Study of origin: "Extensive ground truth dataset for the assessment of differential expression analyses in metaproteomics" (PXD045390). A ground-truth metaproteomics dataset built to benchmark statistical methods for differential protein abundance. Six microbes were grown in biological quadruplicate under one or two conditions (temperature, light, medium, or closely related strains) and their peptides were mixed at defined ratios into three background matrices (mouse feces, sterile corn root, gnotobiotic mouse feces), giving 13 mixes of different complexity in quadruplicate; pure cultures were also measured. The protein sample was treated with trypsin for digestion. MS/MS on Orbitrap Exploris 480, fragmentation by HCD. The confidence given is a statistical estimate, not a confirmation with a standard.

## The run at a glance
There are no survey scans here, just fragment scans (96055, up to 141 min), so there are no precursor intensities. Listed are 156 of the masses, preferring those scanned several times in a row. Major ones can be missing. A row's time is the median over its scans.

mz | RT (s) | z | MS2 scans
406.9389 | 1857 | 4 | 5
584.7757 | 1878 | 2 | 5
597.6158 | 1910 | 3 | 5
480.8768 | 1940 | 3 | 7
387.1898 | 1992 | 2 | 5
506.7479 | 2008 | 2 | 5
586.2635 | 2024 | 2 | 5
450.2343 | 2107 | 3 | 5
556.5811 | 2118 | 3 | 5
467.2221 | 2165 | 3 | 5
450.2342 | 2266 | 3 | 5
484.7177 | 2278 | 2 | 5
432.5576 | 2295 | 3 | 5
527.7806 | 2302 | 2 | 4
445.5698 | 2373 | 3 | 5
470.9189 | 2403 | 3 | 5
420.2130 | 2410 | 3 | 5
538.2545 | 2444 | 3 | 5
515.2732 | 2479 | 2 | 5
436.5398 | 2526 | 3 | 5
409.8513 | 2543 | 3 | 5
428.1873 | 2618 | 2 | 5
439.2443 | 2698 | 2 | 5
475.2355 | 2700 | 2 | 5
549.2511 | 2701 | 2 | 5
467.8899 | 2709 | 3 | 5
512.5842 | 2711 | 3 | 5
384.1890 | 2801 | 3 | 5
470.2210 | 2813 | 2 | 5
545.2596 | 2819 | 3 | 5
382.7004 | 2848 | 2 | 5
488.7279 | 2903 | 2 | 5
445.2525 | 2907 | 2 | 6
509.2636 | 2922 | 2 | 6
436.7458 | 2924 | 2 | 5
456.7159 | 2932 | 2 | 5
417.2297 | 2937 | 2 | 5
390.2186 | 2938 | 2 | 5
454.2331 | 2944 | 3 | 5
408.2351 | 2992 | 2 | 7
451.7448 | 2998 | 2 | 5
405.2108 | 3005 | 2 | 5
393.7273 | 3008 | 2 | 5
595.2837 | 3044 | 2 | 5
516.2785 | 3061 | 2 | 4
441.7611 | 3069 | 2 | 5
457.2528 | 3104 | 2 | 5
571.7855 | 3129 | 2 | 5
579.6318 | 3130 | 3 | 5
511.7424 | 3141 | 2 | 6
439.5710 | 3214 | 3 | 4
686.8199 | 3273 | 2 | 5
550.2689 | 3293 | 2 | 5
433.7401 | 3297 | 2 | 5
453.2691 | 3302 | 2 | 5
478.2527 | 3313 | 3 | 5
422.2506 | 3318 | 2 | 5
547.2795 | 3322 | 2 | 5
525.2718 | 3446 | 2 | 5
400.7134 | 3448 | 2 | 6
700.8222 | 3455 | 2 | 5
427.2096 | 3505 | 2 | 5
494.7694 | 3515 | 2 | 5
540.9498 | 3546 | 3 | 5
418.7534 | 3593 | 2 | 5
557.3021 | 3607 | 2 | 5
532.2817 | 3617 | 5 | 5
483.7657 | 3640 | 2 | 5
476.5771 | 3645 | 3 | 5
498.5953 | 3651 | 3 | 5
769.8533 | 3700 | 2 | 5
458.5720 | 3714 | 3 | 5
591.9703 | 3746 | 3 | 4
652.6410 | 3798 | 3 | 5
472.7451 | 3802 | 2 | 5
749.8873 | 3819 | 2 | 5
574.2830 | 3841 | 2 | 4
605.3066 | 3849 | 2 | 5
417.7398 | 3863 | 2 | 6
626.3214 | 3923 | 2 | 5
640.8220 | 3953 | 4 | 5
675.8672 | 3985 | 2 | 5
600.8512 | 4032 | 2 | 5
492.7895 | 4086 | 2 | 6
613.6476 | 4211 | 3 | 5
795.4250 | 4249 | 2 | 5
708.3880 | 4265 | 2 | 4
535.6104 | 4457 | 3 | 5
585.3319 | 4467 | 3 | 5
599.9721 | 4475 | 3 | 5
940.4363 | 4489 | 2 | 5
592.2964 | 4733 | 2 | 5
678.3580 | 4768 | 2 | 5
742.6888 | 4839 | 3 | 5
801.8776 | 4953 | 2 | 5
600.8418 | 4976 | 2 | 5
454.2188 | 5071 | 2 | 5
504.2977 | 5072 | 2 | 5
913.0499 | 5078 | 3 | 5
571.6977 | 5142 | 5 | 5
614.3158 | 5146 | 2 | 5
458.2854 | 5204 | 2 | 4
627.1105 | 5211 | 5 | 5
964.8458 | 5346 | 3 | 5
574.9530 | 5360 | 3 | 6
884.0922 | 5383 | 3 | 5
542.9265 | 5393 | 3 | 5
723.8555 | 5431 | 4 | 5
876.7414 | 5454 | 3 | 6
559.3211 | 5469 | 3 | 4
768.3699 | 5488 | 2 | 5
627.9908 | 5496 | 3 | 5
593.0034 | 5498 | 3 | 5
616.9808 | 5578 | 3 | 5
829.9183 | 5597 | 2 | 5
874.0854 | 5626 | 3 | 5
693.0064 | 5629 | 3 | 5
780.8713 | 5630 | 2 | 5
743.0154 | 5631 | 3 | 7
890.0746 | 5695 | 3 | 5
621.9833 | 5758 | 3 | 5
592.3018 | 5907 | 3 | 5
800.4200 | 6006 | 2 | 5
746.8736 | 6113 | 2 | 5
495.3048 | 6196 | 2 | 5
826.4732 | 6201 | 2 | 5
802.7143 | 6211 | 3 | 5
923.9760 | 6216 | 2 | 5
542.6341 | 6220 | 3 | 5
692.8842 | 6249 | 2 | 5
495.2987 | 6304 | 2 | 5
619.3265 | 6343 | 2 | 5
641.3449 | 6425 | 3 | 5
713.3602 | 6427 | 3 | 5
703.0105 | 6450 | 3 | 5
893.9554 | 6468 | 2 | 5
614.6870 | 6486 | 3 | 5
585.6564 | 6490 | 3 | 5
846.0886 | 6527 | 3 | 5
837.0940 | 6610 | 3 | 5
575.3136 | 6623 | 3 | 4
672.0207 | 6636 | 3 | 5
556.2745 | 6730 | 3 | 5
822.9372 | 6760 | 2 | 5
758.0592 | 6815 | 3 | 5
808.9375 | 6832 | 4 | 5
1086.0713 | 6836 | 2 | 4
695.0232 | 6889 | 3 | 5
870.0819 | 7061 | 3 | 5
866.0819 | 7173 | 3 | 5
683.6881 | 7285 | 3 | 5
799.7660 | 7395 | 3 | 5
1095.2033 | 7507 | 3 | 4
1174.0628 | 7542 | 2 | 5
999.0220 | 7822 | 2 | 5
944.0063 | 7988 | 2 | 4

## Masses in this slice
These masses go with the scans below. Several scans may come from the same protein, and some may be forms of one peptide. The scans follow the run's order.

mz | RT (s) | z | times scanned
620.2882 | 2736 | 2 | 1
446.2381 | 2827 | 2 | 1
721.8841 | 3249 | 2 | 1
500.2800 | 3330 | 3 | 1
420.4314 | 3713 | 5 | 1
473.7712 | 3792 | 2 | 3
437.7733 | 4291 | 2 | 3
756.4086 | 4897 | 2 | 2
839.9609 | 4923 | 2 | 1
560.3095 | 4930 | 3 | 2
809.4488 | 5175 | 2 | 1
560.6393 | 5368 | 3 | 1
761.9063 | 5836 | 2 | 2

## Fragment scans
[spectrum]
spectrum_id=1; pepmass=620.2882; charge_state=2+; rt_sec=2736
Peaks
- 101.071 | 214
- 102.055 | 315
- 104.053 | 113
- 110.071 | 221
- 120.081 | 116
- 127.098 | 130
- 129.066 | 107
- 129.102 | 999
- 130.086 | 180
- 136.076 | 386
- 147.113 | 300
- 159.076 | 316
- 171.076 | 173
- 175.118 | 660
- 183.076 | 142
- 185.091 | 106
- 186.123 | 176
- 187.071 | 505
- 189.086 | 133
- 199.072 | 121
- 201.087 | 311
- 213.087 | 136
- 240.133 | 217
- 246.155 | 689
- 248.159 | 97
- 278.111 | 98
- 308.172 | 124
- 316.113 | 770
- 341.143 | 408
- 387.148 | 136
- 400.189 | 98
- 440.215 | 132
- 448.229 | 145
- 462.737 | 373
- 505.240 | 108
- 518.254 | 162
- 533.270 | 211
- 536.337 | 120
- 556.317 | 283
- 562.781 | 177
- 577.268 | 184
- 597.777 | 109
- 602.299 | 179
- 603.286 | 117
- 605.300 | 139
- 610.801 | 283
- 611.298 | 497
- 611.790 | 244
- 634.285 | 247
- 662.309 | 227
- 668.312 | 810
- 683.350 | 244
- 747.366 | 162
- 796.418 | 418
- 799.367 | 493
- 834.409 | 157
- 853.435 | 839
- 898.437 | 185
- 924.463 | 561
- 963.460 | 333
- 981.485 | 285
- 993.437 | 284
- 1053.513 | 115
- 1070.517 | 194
Fragment matches: 175.118 -> y1; 448.229 -> y3; 611.298 -> y4; 668.312 -> y5; 796.418 -> y6; 853.435 -> y7; 924.463 -> y8; 462.737 -> y8^2; 1053.513 -> y9; 562.781 -> y10^2; 187.071 -> b2; 316.113 -> b3; 387.148 -> b4; 518.254 -> y9-H2O^2; 159.076 -> a2; 611.790 -> precursor-NH3^2; 101.071 -> internal AG-CO; 129.066 -> internal AG; 183.076 -> internal AE-H2O; 186.123 -> internal GK; 201.087 -> internal AE; 102.055 -> imm E; 136.076 -> imm Y
Assignment: DAEAGKGYSWR
P(correct): 99%
Protein: DUF934 domain-containing protein (RL2291, Q1MGY4, Rhizobium johnstonii)

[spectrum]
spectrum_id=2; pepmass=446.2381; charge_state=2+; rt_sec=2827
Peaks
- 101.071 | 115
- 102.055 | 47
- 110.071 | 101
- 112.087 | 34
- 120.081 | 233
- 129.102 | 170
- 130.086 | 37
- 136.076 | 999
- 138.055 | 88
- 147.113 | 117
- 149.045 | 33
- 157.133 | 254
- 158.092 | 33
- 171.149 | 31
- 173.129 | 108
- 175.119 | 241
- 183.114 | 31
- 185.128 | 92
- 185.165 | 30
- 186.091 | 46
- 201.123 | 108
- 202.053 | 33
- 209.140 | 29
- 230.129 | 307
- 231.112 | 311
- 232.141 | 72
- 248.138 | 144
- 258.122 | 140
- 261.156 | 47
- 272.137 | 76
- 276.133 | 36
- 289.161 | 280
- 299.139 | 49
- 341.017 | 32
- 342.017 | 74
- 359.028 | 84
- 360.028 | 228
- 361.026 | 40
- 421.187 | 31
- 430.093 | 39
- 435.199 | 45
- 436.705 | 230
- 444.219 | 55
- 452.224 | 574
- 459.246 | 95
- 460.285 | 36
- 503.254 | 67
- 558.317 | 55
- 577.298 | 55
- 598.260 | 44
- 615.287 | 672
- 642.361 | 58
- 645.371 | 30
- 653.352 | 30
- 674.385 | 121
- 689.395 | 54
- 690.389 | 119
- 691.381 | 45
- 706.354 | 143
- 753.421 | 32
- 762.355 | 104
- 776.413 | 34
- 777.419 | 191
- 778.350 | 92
Fragment matches: 175.119 -> y1; 503.254 -> y5; 276.133 -> b2; 158.092 -> y1-NH3; 258.122 -> b2-H2O; 101.071 -> a1; 248.138 -> a2; 102.055 -> imm E; 112.087 -> imm R-NH3; 120.081 -> imm F
Assignment: QFIAEGAR
P(correct): 25%
Competing matches: other (confidence 75%)
Protein: 3-oxoacyl-[acyl-carrier-protein] reductase (RL0358, Q1MMF3, Rhizobium johnstonii), if the peptide is right

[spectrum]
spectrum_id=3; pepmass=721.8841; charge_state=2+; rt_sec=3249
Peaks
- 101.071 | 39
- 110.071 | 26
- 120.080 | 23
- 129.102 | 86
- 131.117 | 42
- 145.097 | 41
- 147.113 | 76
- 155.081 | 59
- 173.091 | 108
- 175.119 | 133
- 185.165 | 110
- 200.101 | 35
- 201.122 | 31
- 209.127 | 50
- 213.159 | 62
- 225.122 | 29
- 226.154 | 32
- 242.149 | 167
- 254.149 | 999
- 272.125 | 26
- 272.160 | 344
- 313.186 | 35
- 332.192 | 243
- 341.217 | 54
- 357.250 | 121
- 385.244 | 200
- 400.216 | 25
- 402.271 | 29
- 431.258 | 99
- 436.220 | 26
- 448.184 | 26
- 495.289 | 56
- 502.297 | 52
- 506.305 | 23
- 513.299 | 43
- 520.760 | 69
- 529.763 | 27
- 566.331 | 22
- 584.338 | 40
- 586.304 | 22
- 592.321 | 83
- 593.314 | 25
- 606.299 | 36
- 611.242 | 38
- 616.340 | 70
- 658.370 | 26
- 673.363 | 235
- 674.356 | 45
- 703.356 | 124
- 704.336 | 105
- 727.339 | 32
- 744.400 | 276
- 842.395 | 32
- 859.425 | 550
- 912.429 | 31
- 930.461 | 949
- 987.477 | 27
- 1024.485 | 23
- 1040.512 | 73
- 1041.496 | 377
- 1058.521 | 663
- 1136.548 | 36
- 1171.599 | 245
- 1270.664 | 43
Fragment matches: 147.113 -> y1; 332.192 -> y3; 431.258 -> y4; 502.297 -> y5; 616.340 -> y6; 673.363 -> y7; 744.400 -> y8; 859.425 -> y9; 930.461 -> y10; 1058.521 -> y11; 529.763 -> y11^2; 1171.599 -> y12; 586.304 -> y12^2; 1270.664 -> y13; 173.091 -> b2; 272.160 -> b3; 385.244 -> b4; 513.299 -> b5; 584.338 -> b6; 129.102 -> y1-H2O; 842.395 -> y9-NH3; 1040.512 -> y11-H2O; 1041.496 -> y11-NH3; 520.760 -> y11-H2O^2; 155.081 -> b2-H2O; 254.149 -> b3-H2O; 495.289 -> b5-H2O; 566.331 -> b6-H2O; 145.097 -> a2; 357.250 -> a4; 185.165 -> internal VI-CO; 200.101 -> internal QA; 201.122 -> internal TV; 213.159 -> internal VI; 242.149 -> internal IQ; 313.186 -> internal IQA; 341.217 -> internal VIQ; 101.071 -> imm Q
Assignment: ATVIQADAGNAVGQK
P(correct): 99%
Protein: 3-oxoacyl-[acyl-carrier-protein] reductase (RL0358, Q1MMF3, Rhizobium johnstonii)

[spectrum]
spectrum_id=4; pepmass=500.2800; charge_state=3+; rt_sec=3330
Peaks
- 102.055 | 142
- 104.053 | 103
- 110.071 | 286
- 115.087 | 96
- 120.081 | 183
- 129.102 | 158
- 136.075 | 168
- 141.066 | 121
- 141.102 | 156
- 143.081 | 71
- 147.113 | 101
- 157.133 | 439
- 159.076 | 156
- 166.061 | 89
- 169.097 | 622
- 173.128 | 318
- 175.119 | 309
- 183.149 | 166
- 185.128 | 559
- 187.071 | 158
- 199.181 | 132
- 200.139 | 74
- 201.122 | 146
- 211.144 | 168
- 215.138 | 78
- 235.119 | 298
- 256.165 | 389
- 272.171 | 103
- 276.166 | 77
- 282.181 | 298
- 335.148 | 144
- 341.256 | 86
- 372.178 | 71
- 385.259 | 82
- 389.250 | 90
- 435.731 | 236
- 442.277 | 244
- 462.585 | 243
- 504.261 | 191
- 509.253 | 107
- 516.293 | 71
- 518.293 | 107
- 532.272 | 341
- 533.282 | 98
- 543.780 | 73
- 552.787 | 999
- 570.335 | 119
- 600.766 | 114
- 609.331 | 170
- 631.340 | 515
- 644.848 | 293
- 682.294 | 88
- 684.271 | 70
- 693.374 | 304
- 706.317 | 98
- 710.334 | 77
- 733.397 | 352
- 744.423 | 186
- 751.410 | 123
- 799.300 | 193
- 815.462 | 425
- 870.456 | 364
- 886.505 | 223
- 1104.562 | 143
Fragment matches: 175.119 -> y1; 442.277 -> y4; 570.335 -> y5; 733.397 -> y6; 870.456 -> y7; 435.731 -> y7^2; 504.261 -> y8^2; 1104.562 -> y9; 552.787 -> y9^2; 609.331 -> y10^2; 644.848 -> y11^2; 693.374 -> y12^2; 462.585 -> y12^3; 211.144 -> b2; 282.181 -> b3; 183.149 -> a2; 372.178 -> internal PHH; 516.293 -> internal PAIPH; 110.071 -> imm H; 136.075 -> imm Y
Assignment: LPAIPHHYQPAVR
P(correct): 99%
Protein: DUF934 domain-containing protein (RL2291, Q1MGY4, Rhizobium johnstonii)

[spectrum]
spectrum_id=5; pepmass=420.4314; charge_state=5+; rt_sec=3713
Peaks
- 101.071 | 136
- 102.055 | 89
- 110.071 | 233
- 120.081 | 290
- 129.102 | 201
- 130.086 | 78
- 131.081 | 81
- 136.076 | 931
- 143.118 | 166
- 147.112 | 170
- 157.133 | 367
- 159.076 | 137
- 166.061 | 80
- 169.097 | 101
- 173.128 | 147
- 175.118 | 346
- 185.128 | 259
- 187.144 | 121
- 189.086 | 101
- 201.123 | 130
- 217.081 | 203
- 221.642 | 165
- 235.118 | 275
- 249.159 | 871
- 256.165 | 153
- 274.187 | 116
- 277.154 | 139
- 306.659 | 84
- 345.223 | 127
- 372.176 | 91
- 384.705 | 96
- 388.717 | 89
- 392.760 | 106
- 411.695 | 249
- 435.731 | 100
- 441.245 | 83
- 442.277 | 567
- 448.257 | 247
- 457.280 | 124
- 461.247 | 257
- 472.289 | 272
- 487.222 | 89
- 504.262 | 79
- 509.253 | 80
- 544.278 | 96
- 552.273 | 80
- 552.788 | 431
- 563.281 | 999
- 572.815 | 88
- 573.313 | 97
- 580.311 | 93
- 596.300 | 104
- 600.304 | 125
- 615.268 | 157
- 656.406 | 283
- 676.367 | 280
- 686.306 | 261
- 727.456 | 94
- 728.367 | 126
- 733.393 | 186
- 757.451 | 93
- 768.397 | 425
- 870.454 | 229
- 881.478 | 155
Against scan 4, this peptide measures about 599.30 Da heavier. The peaks in common include that scan's y1, y4, y6, y7, y7^2, y8^2 and y9^2. Shifted by that mass: scan 4's b3 to 881.478 (b8 here).
Fragment matches: 175.118 -> y1; 274.187 -> y2; 345.223 -> y3; 442.277 -> y4; 221.642 -> y4^2; 733.393 -> y6; 870.454 -> y7; 435.731 -> y7^2; 504.262 -> y8^2; 552.788 -> y9^2; 201.123 -> b2; 600.304 -> b5; 881.478 -> b8; 441.245 -> b8^2; 544.278 -> y9-NH3^2; 173.128 -> a2; 372.176 -> internal PHH; 487.222 -> internal SENR; 101.071 -> imm Q; 102.055 -> imm E; 110.071 -> imm H; 136.076 -> imm Y
Assignment: LSENRLPAIPHHYQPAVR
P(correct): 99%
Protein: DUF934 domain-containing protein (RL2291, Q1MGY4, Rhizobium johnstonii)

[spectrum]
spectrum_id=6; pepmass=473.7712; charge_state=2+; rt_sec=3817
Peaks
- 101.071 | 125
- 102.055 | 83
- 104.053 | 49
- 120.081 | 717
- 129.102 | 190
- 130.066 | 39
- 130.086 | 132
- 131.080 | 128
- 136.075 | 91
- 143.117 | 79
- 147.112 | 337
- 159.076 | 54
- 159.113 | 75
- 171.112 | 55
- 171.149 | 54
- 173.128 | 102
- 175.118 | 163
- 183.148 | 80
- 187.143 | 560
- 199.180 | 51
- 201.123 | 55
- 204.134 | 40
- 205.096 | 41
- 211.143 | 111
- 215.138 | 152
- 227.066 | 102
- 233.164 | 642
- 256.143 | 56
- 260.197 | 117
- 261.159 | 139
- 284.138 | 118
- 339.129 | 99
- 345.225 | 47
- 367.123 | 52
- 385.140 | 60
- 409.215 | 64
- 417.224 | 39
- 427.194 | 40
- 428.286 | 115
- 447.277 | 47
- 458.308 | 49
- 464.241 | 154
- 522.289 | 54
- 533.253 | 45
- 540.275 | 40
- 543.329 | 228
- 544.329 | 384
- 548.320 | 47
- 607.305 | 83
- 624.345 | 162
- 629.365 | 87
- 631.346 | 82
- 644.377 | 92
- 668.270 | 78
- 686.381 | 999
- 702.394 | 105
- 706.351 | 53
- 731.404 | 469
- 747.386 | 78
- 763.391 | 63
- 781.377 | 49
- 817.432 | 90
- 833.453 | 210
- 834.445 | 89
Fragment matches: 147.112 -> y1; 260.197 -> y2; 428.286 -> y4; 629.365 -> y7; 686.381 -> y8; 833.453 -> y9; 417.224 -> y9^2; 261.159 -> b2; 129.102 -> y1-H2O; 130.086 -> y1-NH3; 233.164 -> a2; 120.081 -> imm F
Assignment: LFGGGSPALK
P(correct): 90%

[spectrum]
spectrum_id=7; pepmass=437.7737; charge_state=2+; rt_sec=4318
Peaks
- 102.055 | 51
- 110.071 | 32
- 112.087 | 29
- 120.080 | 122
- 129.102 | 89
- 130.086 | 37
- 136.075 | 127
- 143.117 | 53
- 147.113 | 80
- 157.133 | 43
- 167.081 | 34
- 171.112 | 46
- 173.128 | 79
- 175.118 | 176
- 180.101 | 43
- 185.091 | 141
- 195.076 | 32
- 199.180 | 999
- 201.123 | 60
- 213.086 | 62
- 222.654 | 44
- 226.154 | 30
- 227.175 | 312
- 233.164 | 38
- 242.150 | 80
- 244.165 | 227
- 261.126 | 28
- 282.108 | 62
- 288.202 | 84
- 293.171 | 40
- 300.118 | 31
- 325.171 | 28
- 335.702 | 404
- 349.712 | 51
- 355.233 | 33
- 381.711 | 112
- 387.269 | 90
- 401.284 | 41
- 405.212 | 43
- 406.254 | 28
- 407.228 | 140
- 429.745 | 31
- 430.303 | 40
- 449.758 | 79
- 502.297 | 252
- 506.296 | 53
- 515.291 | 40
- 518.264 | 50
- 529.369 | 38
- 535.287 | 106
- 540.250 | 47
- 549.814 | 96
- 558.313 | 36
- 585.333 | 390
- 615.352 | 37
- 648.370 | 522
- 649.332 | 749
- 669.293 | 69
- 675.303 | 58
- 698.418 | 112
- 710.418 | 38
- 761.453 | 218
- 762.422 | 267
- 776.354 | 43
Fragment matches: nothing assigned
Assignment: unidentified

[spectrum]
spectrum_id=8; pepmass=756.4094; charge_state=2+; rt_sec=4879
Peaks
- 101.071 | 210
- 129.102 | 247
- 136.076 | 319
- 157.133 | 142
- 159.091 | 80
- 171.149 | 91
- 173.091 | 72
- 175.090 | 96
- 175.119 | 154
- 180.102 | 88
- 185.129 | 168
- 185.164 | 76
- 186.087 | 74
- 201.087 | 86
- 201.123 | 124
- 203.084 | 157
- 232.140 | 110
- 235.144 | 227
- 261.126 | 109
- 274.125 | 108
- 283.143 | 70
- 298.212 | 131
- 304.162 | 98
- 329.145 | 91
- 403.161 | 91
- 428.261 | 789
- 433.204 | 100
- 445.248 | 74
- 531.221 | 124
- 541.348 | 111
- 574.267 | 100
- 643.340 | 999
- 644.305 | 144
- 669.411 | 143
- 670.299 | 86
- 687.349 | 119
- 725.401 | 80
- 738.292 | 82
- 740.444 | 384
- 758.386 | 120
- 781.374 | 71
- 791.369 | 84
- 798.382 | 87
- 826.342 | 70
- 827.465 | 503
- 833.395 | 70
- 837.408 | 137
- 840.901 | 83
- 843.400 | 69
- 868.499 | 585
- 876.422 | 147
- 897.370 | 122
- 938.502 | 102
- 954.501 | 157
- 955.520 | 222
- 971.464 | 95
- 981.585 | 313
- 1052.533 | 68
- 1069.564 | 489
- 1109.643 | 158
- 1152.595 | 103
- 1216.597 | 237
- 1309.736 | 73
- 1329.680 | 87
Fragment matches: 175.119 -> y1; 232.140 -> y2; 428.261 -> y4; 541.348 -> y5; 669.411 -> y6; 740.444 -> y7; 868.499 -> y8; 981.585 -> y9; 1109.643 -> y10; 1309.736 -> y12; 203.084 -> b2; 274.125 -> b3; 403.161 -> b4; 531.221 -> b5; 644.305 -> b6; 843.400 -> b8; 971.464 -> b9; 175.090 -> a2; 329.145 -> internal AEQ; 101.071 -> imm Q
Assignment: AMAEQIQAQIPVGR
P(correct): 90%
Protein: 3-oxoacyl-[acyl-carrier-protein] reductase (RL0358, Q1MMF3, Rhizobium johnstonii)
Likely co-fragmented peptide: AIIM(ox)NQALPIEER (2+), giving 185.129 -> b2; 298.212 -> b3; 304.162 -> y2; 433.204 -> y3; 445.248 -> b4; 643.340 -> y5; 687.349 -> b6; 758.386 -> b7; 827.465 -> y7; 955.520 -> y8; 1069.564 -> y9; 1216.597 -> y10; 1329.680 -> y11

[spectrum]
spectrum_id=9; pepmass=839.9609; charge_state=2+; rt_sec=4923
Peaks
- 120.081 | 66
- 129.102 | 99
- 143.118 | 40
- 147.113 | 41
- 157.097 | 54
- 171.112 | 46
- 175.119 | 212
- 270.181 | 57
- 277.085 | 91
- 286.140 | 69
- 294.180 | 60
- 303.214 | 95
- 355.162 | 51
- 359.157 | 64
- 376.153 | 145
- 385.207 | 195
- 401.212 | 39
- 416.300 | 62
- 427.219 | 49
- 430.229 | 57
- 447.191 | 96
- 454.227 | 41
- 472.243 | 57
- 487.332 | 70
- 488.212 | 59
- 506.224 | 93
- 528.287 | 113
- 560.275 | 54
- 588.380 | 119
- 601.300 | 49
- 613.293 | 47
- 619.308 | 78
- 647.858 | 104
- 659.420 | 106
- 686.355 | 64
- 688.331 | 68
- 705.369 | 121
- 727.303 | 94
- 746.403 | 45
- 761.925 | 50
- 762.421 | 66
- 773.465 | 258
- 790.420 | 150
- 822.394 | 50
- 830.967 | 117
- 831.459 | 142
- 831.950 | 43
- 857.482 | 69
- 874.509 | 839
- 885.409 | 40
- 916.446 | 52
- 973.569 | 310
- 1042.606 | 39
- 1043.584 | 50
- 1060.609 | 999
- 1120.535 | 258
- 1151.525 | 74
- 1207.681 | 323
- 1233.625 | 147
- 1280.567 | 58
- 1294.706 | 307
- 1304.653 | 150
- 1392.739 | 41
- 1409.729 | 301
Fragment matches: 175.119 -> y1; 303.214 -> y2; 416.300 -> y3; 487.332 -> y4; 588.380 -> y5; 659.420 -> y6; 773.465 -> y7; 874.509 -> y8; 973.569 -> y9; 1060.609 -> y10; 1207.681 -> y11; 1294.706 -> y12; 647.858 -> y12^2; 1409.729 -> y13; 705.369 -> y13^2; 761.925 -> y14^2; 790.420 -> y15^2; 157.097 -> b2; 270.181 -> b3; 385.207 -> b4; 472.243 -> b5; 619.308 -> b6; 857.482 -> y8-NH3; 1042.606 -> y10-H2O; 1043.584 -> y10-NH3; 454.227 -> b5-H2O; 601.300 -> b6-H2O; 688.331 -> b7-H2O; 129.102 -> a2; 830.967 -> precursor-H2O^2; 831.459 -> precursor-NH3^2; 143.118 -> internal GI-CO; 171.112 -> internal GI; 286.140 -> internal GID; 120.081 -> imm F; 762.421 -> y14^2 13C
Assignment: VGIDSFSVTNATALKR
P(correct): 99%
Protein: DUF934 domain-containing protein (RL2291, Q1MGY4, Rhizobium johnstonii)

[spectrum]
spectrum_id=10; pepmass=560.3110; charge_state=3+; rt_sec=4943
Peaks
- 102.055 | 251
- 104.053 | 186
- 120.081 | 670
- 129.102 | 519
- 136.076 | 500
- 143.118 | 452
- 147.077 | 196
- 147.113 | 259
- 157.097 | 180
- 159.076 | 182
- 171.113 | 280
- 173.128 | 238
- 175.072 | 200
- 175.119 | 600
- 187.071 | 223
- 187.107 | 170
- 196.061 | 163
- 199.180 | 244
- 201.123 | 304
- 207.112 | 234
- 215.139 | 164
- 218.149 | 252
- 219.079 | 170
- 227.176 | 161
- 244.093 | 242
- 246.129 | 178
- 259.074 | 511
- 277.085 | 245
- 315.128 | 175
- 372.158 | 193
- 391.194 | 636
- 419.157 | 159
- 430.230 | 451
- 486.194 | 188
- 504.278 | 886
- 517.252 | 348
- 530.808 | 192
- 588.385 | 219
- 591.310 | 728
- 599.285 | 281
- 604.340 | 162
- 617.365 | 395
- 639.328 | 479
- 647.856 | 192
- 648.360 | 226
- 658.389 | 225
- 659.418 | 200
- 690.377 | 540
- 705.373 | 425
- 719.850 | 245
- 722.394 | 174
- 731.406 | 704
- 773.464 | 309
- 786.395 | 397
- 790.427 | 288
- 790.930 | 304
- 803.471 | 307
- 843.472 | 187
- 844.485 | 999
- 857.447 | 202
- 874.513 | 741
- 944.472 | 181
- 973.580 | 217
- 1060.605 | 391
Same neutral mass as scan 9, at another charge and at about the same time. The peaks in common include scan 9's y6, y7, y8, y9, y10, y12^2, y13^2 and y15^2.
Fragment matches: 175.119 -> y1; 588.385 -> y5; 659.418 -> y6; 773.464 -> y7; 874.513 -> y8; 973.580 -> y9; 1060.605 -> y10; 530.808 -> y10^2; 604.340 -> y11^2; 647.856 -> y12^2; 705.373 -> y13^2; 790.427 -> y15^2; 157.097 -> b2; 129.102 -> a2; 120.081 -> imm F; 648.360 -> y12^2 13C; 790.930 -> y15^2 13C
Assignment: VGIDSFSVTNATALKR
P(correct): 99%
Protein: DUF934 domain-containing protein (RL2291, Q1MGY4, Rhizobium johnstonii)

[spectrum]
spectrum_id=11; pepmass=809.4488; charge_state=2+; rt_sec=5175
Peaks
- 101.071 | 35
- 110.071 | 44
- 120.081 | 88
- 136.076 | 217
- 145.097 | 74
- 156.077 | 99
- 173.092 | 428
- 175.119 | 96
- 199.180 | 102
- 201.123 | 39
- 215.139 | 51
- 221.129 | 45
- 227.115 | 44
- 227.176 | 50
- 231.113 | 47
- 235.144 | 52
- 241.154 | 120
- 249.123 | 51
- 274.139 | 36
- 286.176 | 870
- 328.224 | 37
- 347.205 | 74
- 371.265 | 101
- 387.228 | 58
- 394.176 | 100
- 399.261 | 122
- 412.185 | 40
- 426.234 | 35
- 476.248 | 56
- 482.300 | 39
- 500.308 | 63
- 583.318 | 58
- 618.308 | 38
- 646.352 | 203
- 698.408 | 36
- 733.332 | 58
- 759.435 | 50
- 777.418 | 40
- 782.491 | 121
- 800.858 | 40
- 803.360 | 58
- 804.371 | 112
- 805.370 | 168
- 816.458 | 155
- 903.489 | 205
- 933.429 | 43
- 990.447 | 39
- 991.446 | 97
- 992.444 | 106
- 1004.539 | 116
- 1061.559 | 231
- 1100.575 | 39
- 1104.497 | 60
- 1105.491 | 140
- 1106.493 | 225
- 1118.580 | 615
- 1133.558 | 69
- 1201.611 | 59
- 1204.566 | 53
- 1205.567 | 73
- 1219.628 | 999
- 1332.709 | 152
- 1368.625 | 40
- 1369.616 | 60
Fragment matches: 175.119 -> y1; 347.205 -> y3; 476.248 -> y4; 646.352 -> y6; 759.435 -> y7; 816.458 -> y8; 903.489 -> y9; 1004.539 -> y10; 1061.559 -> y11; 1118.580 -> y12; 1219.628 -> y13; 1332.709 -> y14; 173.092 -> b2; 286.176 -> b3; 399.261 -> b4; 500.308 -> b5; 1100.575 -> y12-H2O; 1201.611 -> y13-H2O; 482.300 -> b5-H2O; 145.097 -> a2; 371.265 -> a4; 199.180 -> internal LI-CO; 215.139 -> internal IT; 227.176 -> internal LI; 328.224 -> internal LIT
Assignment: TALITGGTSGIGLETAR
P(correct): 95%
Protein: 3-oxoacyl-[acyl-carrier-protein] reductase (RL0358, Q1MMF3, Rhizobium johnstonii)

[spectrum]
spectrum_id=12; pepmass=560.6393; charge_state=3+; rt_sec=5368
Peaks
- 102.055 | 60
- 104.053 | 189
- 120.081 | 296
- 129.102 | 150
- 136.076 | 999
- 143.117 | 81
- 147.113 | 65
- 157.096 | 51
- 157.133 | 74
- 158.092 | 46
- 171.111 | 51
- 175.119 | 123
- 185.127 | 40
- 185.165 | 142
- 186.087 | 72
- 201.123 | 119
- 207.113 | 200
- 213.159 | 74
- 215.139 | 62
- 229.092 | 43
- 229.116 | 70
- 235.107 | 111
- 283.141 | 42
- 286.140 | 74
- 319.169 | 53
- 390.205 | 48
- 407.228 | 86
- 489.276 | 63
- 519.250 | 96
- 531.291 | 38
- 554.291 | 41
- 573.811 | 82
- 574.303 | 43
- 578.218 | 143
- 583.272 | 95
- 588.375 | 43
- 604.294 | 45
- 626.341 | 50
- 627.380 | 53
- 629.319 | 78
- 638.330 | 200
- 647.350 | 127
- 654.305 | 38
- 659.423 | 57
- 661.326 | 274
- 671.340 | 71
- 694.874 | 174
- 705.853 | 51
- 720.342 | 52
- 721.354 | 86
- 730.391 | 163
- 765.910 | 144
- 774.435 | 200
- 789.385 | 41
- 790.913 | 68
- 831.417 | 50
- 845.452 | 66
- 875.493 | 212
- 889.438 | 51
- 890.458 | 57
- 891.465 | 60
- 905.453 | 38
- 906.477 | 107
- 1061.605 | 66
Compared with scan 10, the neutral mass is about 0.98 Da heavier. The peaks in common include scan 10's b2, y1, y5 and y6. Shifted by that mass, divided by the ion's charge: scan 10's y7 to 774.435, y8 to 875.493, y10 to 1061.605, y10^2 to 531.291, y13^2 to 705.853.
Fragment matches: 175.119 -> y1; 588.375 -> y5; 659.423 -> y6; 774.435 -> y7; 875.493 -> y8; 1061.605 -> y10; 531.291 -> y10^2; 705.853 -> y13^2; 790.913 -> y15^2; 157.096 -> b2; 158.092 -> y1-NH3; 129.102 -> a2; 286.140 -> internal GID; 120.081 -> imm F
Assignment: VGIDSFSVTN(deam)ATALKR
P(correct): 99%
Protein: DUF934 domain-containing protein (RL2291, Q1MGY4, Rhizobium johnstonii)

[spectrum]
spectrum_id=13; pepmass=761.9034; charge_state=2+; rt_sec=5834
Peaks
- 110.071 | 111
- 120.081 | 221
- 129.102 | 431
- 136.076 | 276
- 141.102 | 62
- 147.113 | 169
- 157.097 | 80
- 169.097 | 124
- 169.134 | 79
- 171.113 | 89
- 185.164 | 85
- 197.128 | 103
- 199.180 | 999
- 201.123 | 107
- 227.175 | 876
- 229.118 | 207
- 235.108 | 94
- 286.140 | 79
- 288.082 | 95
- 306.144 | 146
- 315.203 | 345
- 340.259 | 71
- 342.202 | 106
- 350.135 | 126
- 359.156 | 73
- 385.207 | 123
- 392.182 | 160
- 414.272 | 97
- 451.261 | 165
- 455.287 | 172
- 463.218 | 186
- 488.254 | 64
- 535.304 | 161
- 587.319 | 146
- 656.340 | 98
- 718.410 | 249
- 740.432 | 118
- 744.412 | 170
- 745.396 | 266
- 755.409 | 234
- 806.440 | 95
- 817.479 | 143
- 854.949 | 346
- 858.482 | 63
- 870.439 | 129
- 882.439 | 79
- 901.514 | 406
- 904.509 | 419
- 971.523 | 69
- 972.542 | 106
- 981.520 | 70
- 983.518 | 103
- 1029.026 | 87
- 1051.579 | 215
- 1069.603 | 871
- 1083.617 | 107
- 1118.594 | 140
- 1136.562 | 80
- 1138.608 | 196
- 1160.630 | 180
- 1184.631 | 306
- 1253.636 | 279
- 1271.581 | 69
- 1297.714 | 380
Compared with scan 9, this peptide measures about 156.12 Da lighter. Recurring here: scan 9's b2 and b4. Shifted by that mass: scan 9's y8 to 718.410 (y7 here), y10 to 904.509 (y9 here), y11 to 1051.579 (y10 here), y12 to 1138.608 (y11 here), y13 to 1253.636 (y12 here).
Fragment matches: 147.113 -> y1; 718.410 -> y7; 817.479 -> y8; 904.509 -> y9; 1051.579 -> y10; 1138.608 -> y11; 1253.636 -> y12; 157.097 -> b2; 385.207 -> b4; 414.272 -> y4-H2O; 129.102 -> a2; 286.140 -> internal GID; 350.135 -> internal DSF; 463.218 -> internal IDSF; 120.081 -> imm F
Assignment: VGIDSFSVTNATALK
P(correct): 90%
Protein: DUF934 domain-containing protein (RL2291, Q1MGY4, Rhizobium johnstonii)
Likely co-fragmented peptide: IILDPAPQYVVPAK (2+), giving 227.175 -> b2; 315.203 -> y3; 340.259 -> b3; 455.287 -> b4; 901.514 -> y8; 1069.603 -> y10; 1184.631 -> y11; 1297.714 -> y12

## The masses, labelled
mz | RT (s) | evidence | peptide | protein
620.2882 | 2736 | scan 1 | DAEAGKGYSWR | DUF934 domain-containing protein (Q1MGY4)
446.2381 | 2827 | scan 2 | QFIAEGAR (only a guess) | 3-oxoacyl-[acyl-carrier-protein] reductase (Q1MMF3), if the peptide is right
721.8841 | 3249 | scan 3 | ATVIQADAGNAVGQK | 3-oxoacyl-[acyl-carrier-protein] reductase (Q1MMF3)
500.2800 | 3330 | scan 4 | LPAIPHHYQPAVR | DUF934 domain-containing protein (Q1MGY4)
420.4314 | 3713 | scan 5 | LSENRLPAIPHHYQPAVR | DUF934 domain-containing protein (Q1MGY4)
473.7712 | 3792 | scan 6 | LFGGGSPALK | -
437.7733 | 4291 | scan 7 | no label | -
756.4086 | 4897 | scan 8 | AMAEQIQAQIPVGR | 3-oxoacyl-[acyl-carrier-protein] reductase (Q1MMF3)
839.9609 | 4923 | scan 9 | VGIDSFSVTNATALKR | DUF934 domain-containing protein (Q1MGY4)
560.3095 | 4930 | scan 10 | VGIDSFSVTNATALKR | DUF934 domain-containing protein (Q1MGY4)
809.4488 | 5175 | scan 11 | TALITGGTSGIGLETAR | 3-oxoacyl-[acyl-carrier-protein] reductase (Q1MMF3)
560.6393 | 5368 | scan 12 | VGIDSFSVTN(deam)ATALKR | DUF934 domain-containing protein (Q1MGY4)
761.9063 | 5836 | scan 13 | VGIDSFSVTNATALK | DUF934 domain-containing protein (Q1MGY4)

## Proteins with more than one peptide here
- Scans 1, 4, 5, 9, 10, 12 and 13: 5 peptides of DUF934 domain-containing protein (RL2291, Q1MGY4, Rhizobium johnstonii). These scans cover residues 119-163 of its 170 residues.
- Scans 3, 8 and 11: 3 peptides of 3-oxoacyl-[acyl-carrier-protein] reductase (RL0358, Q1MMF3, Rhizobium johnstonii). These scans cover residues 8-24, 54-68 and 200-213 of its 249 residues. Scan 2 may belong here too.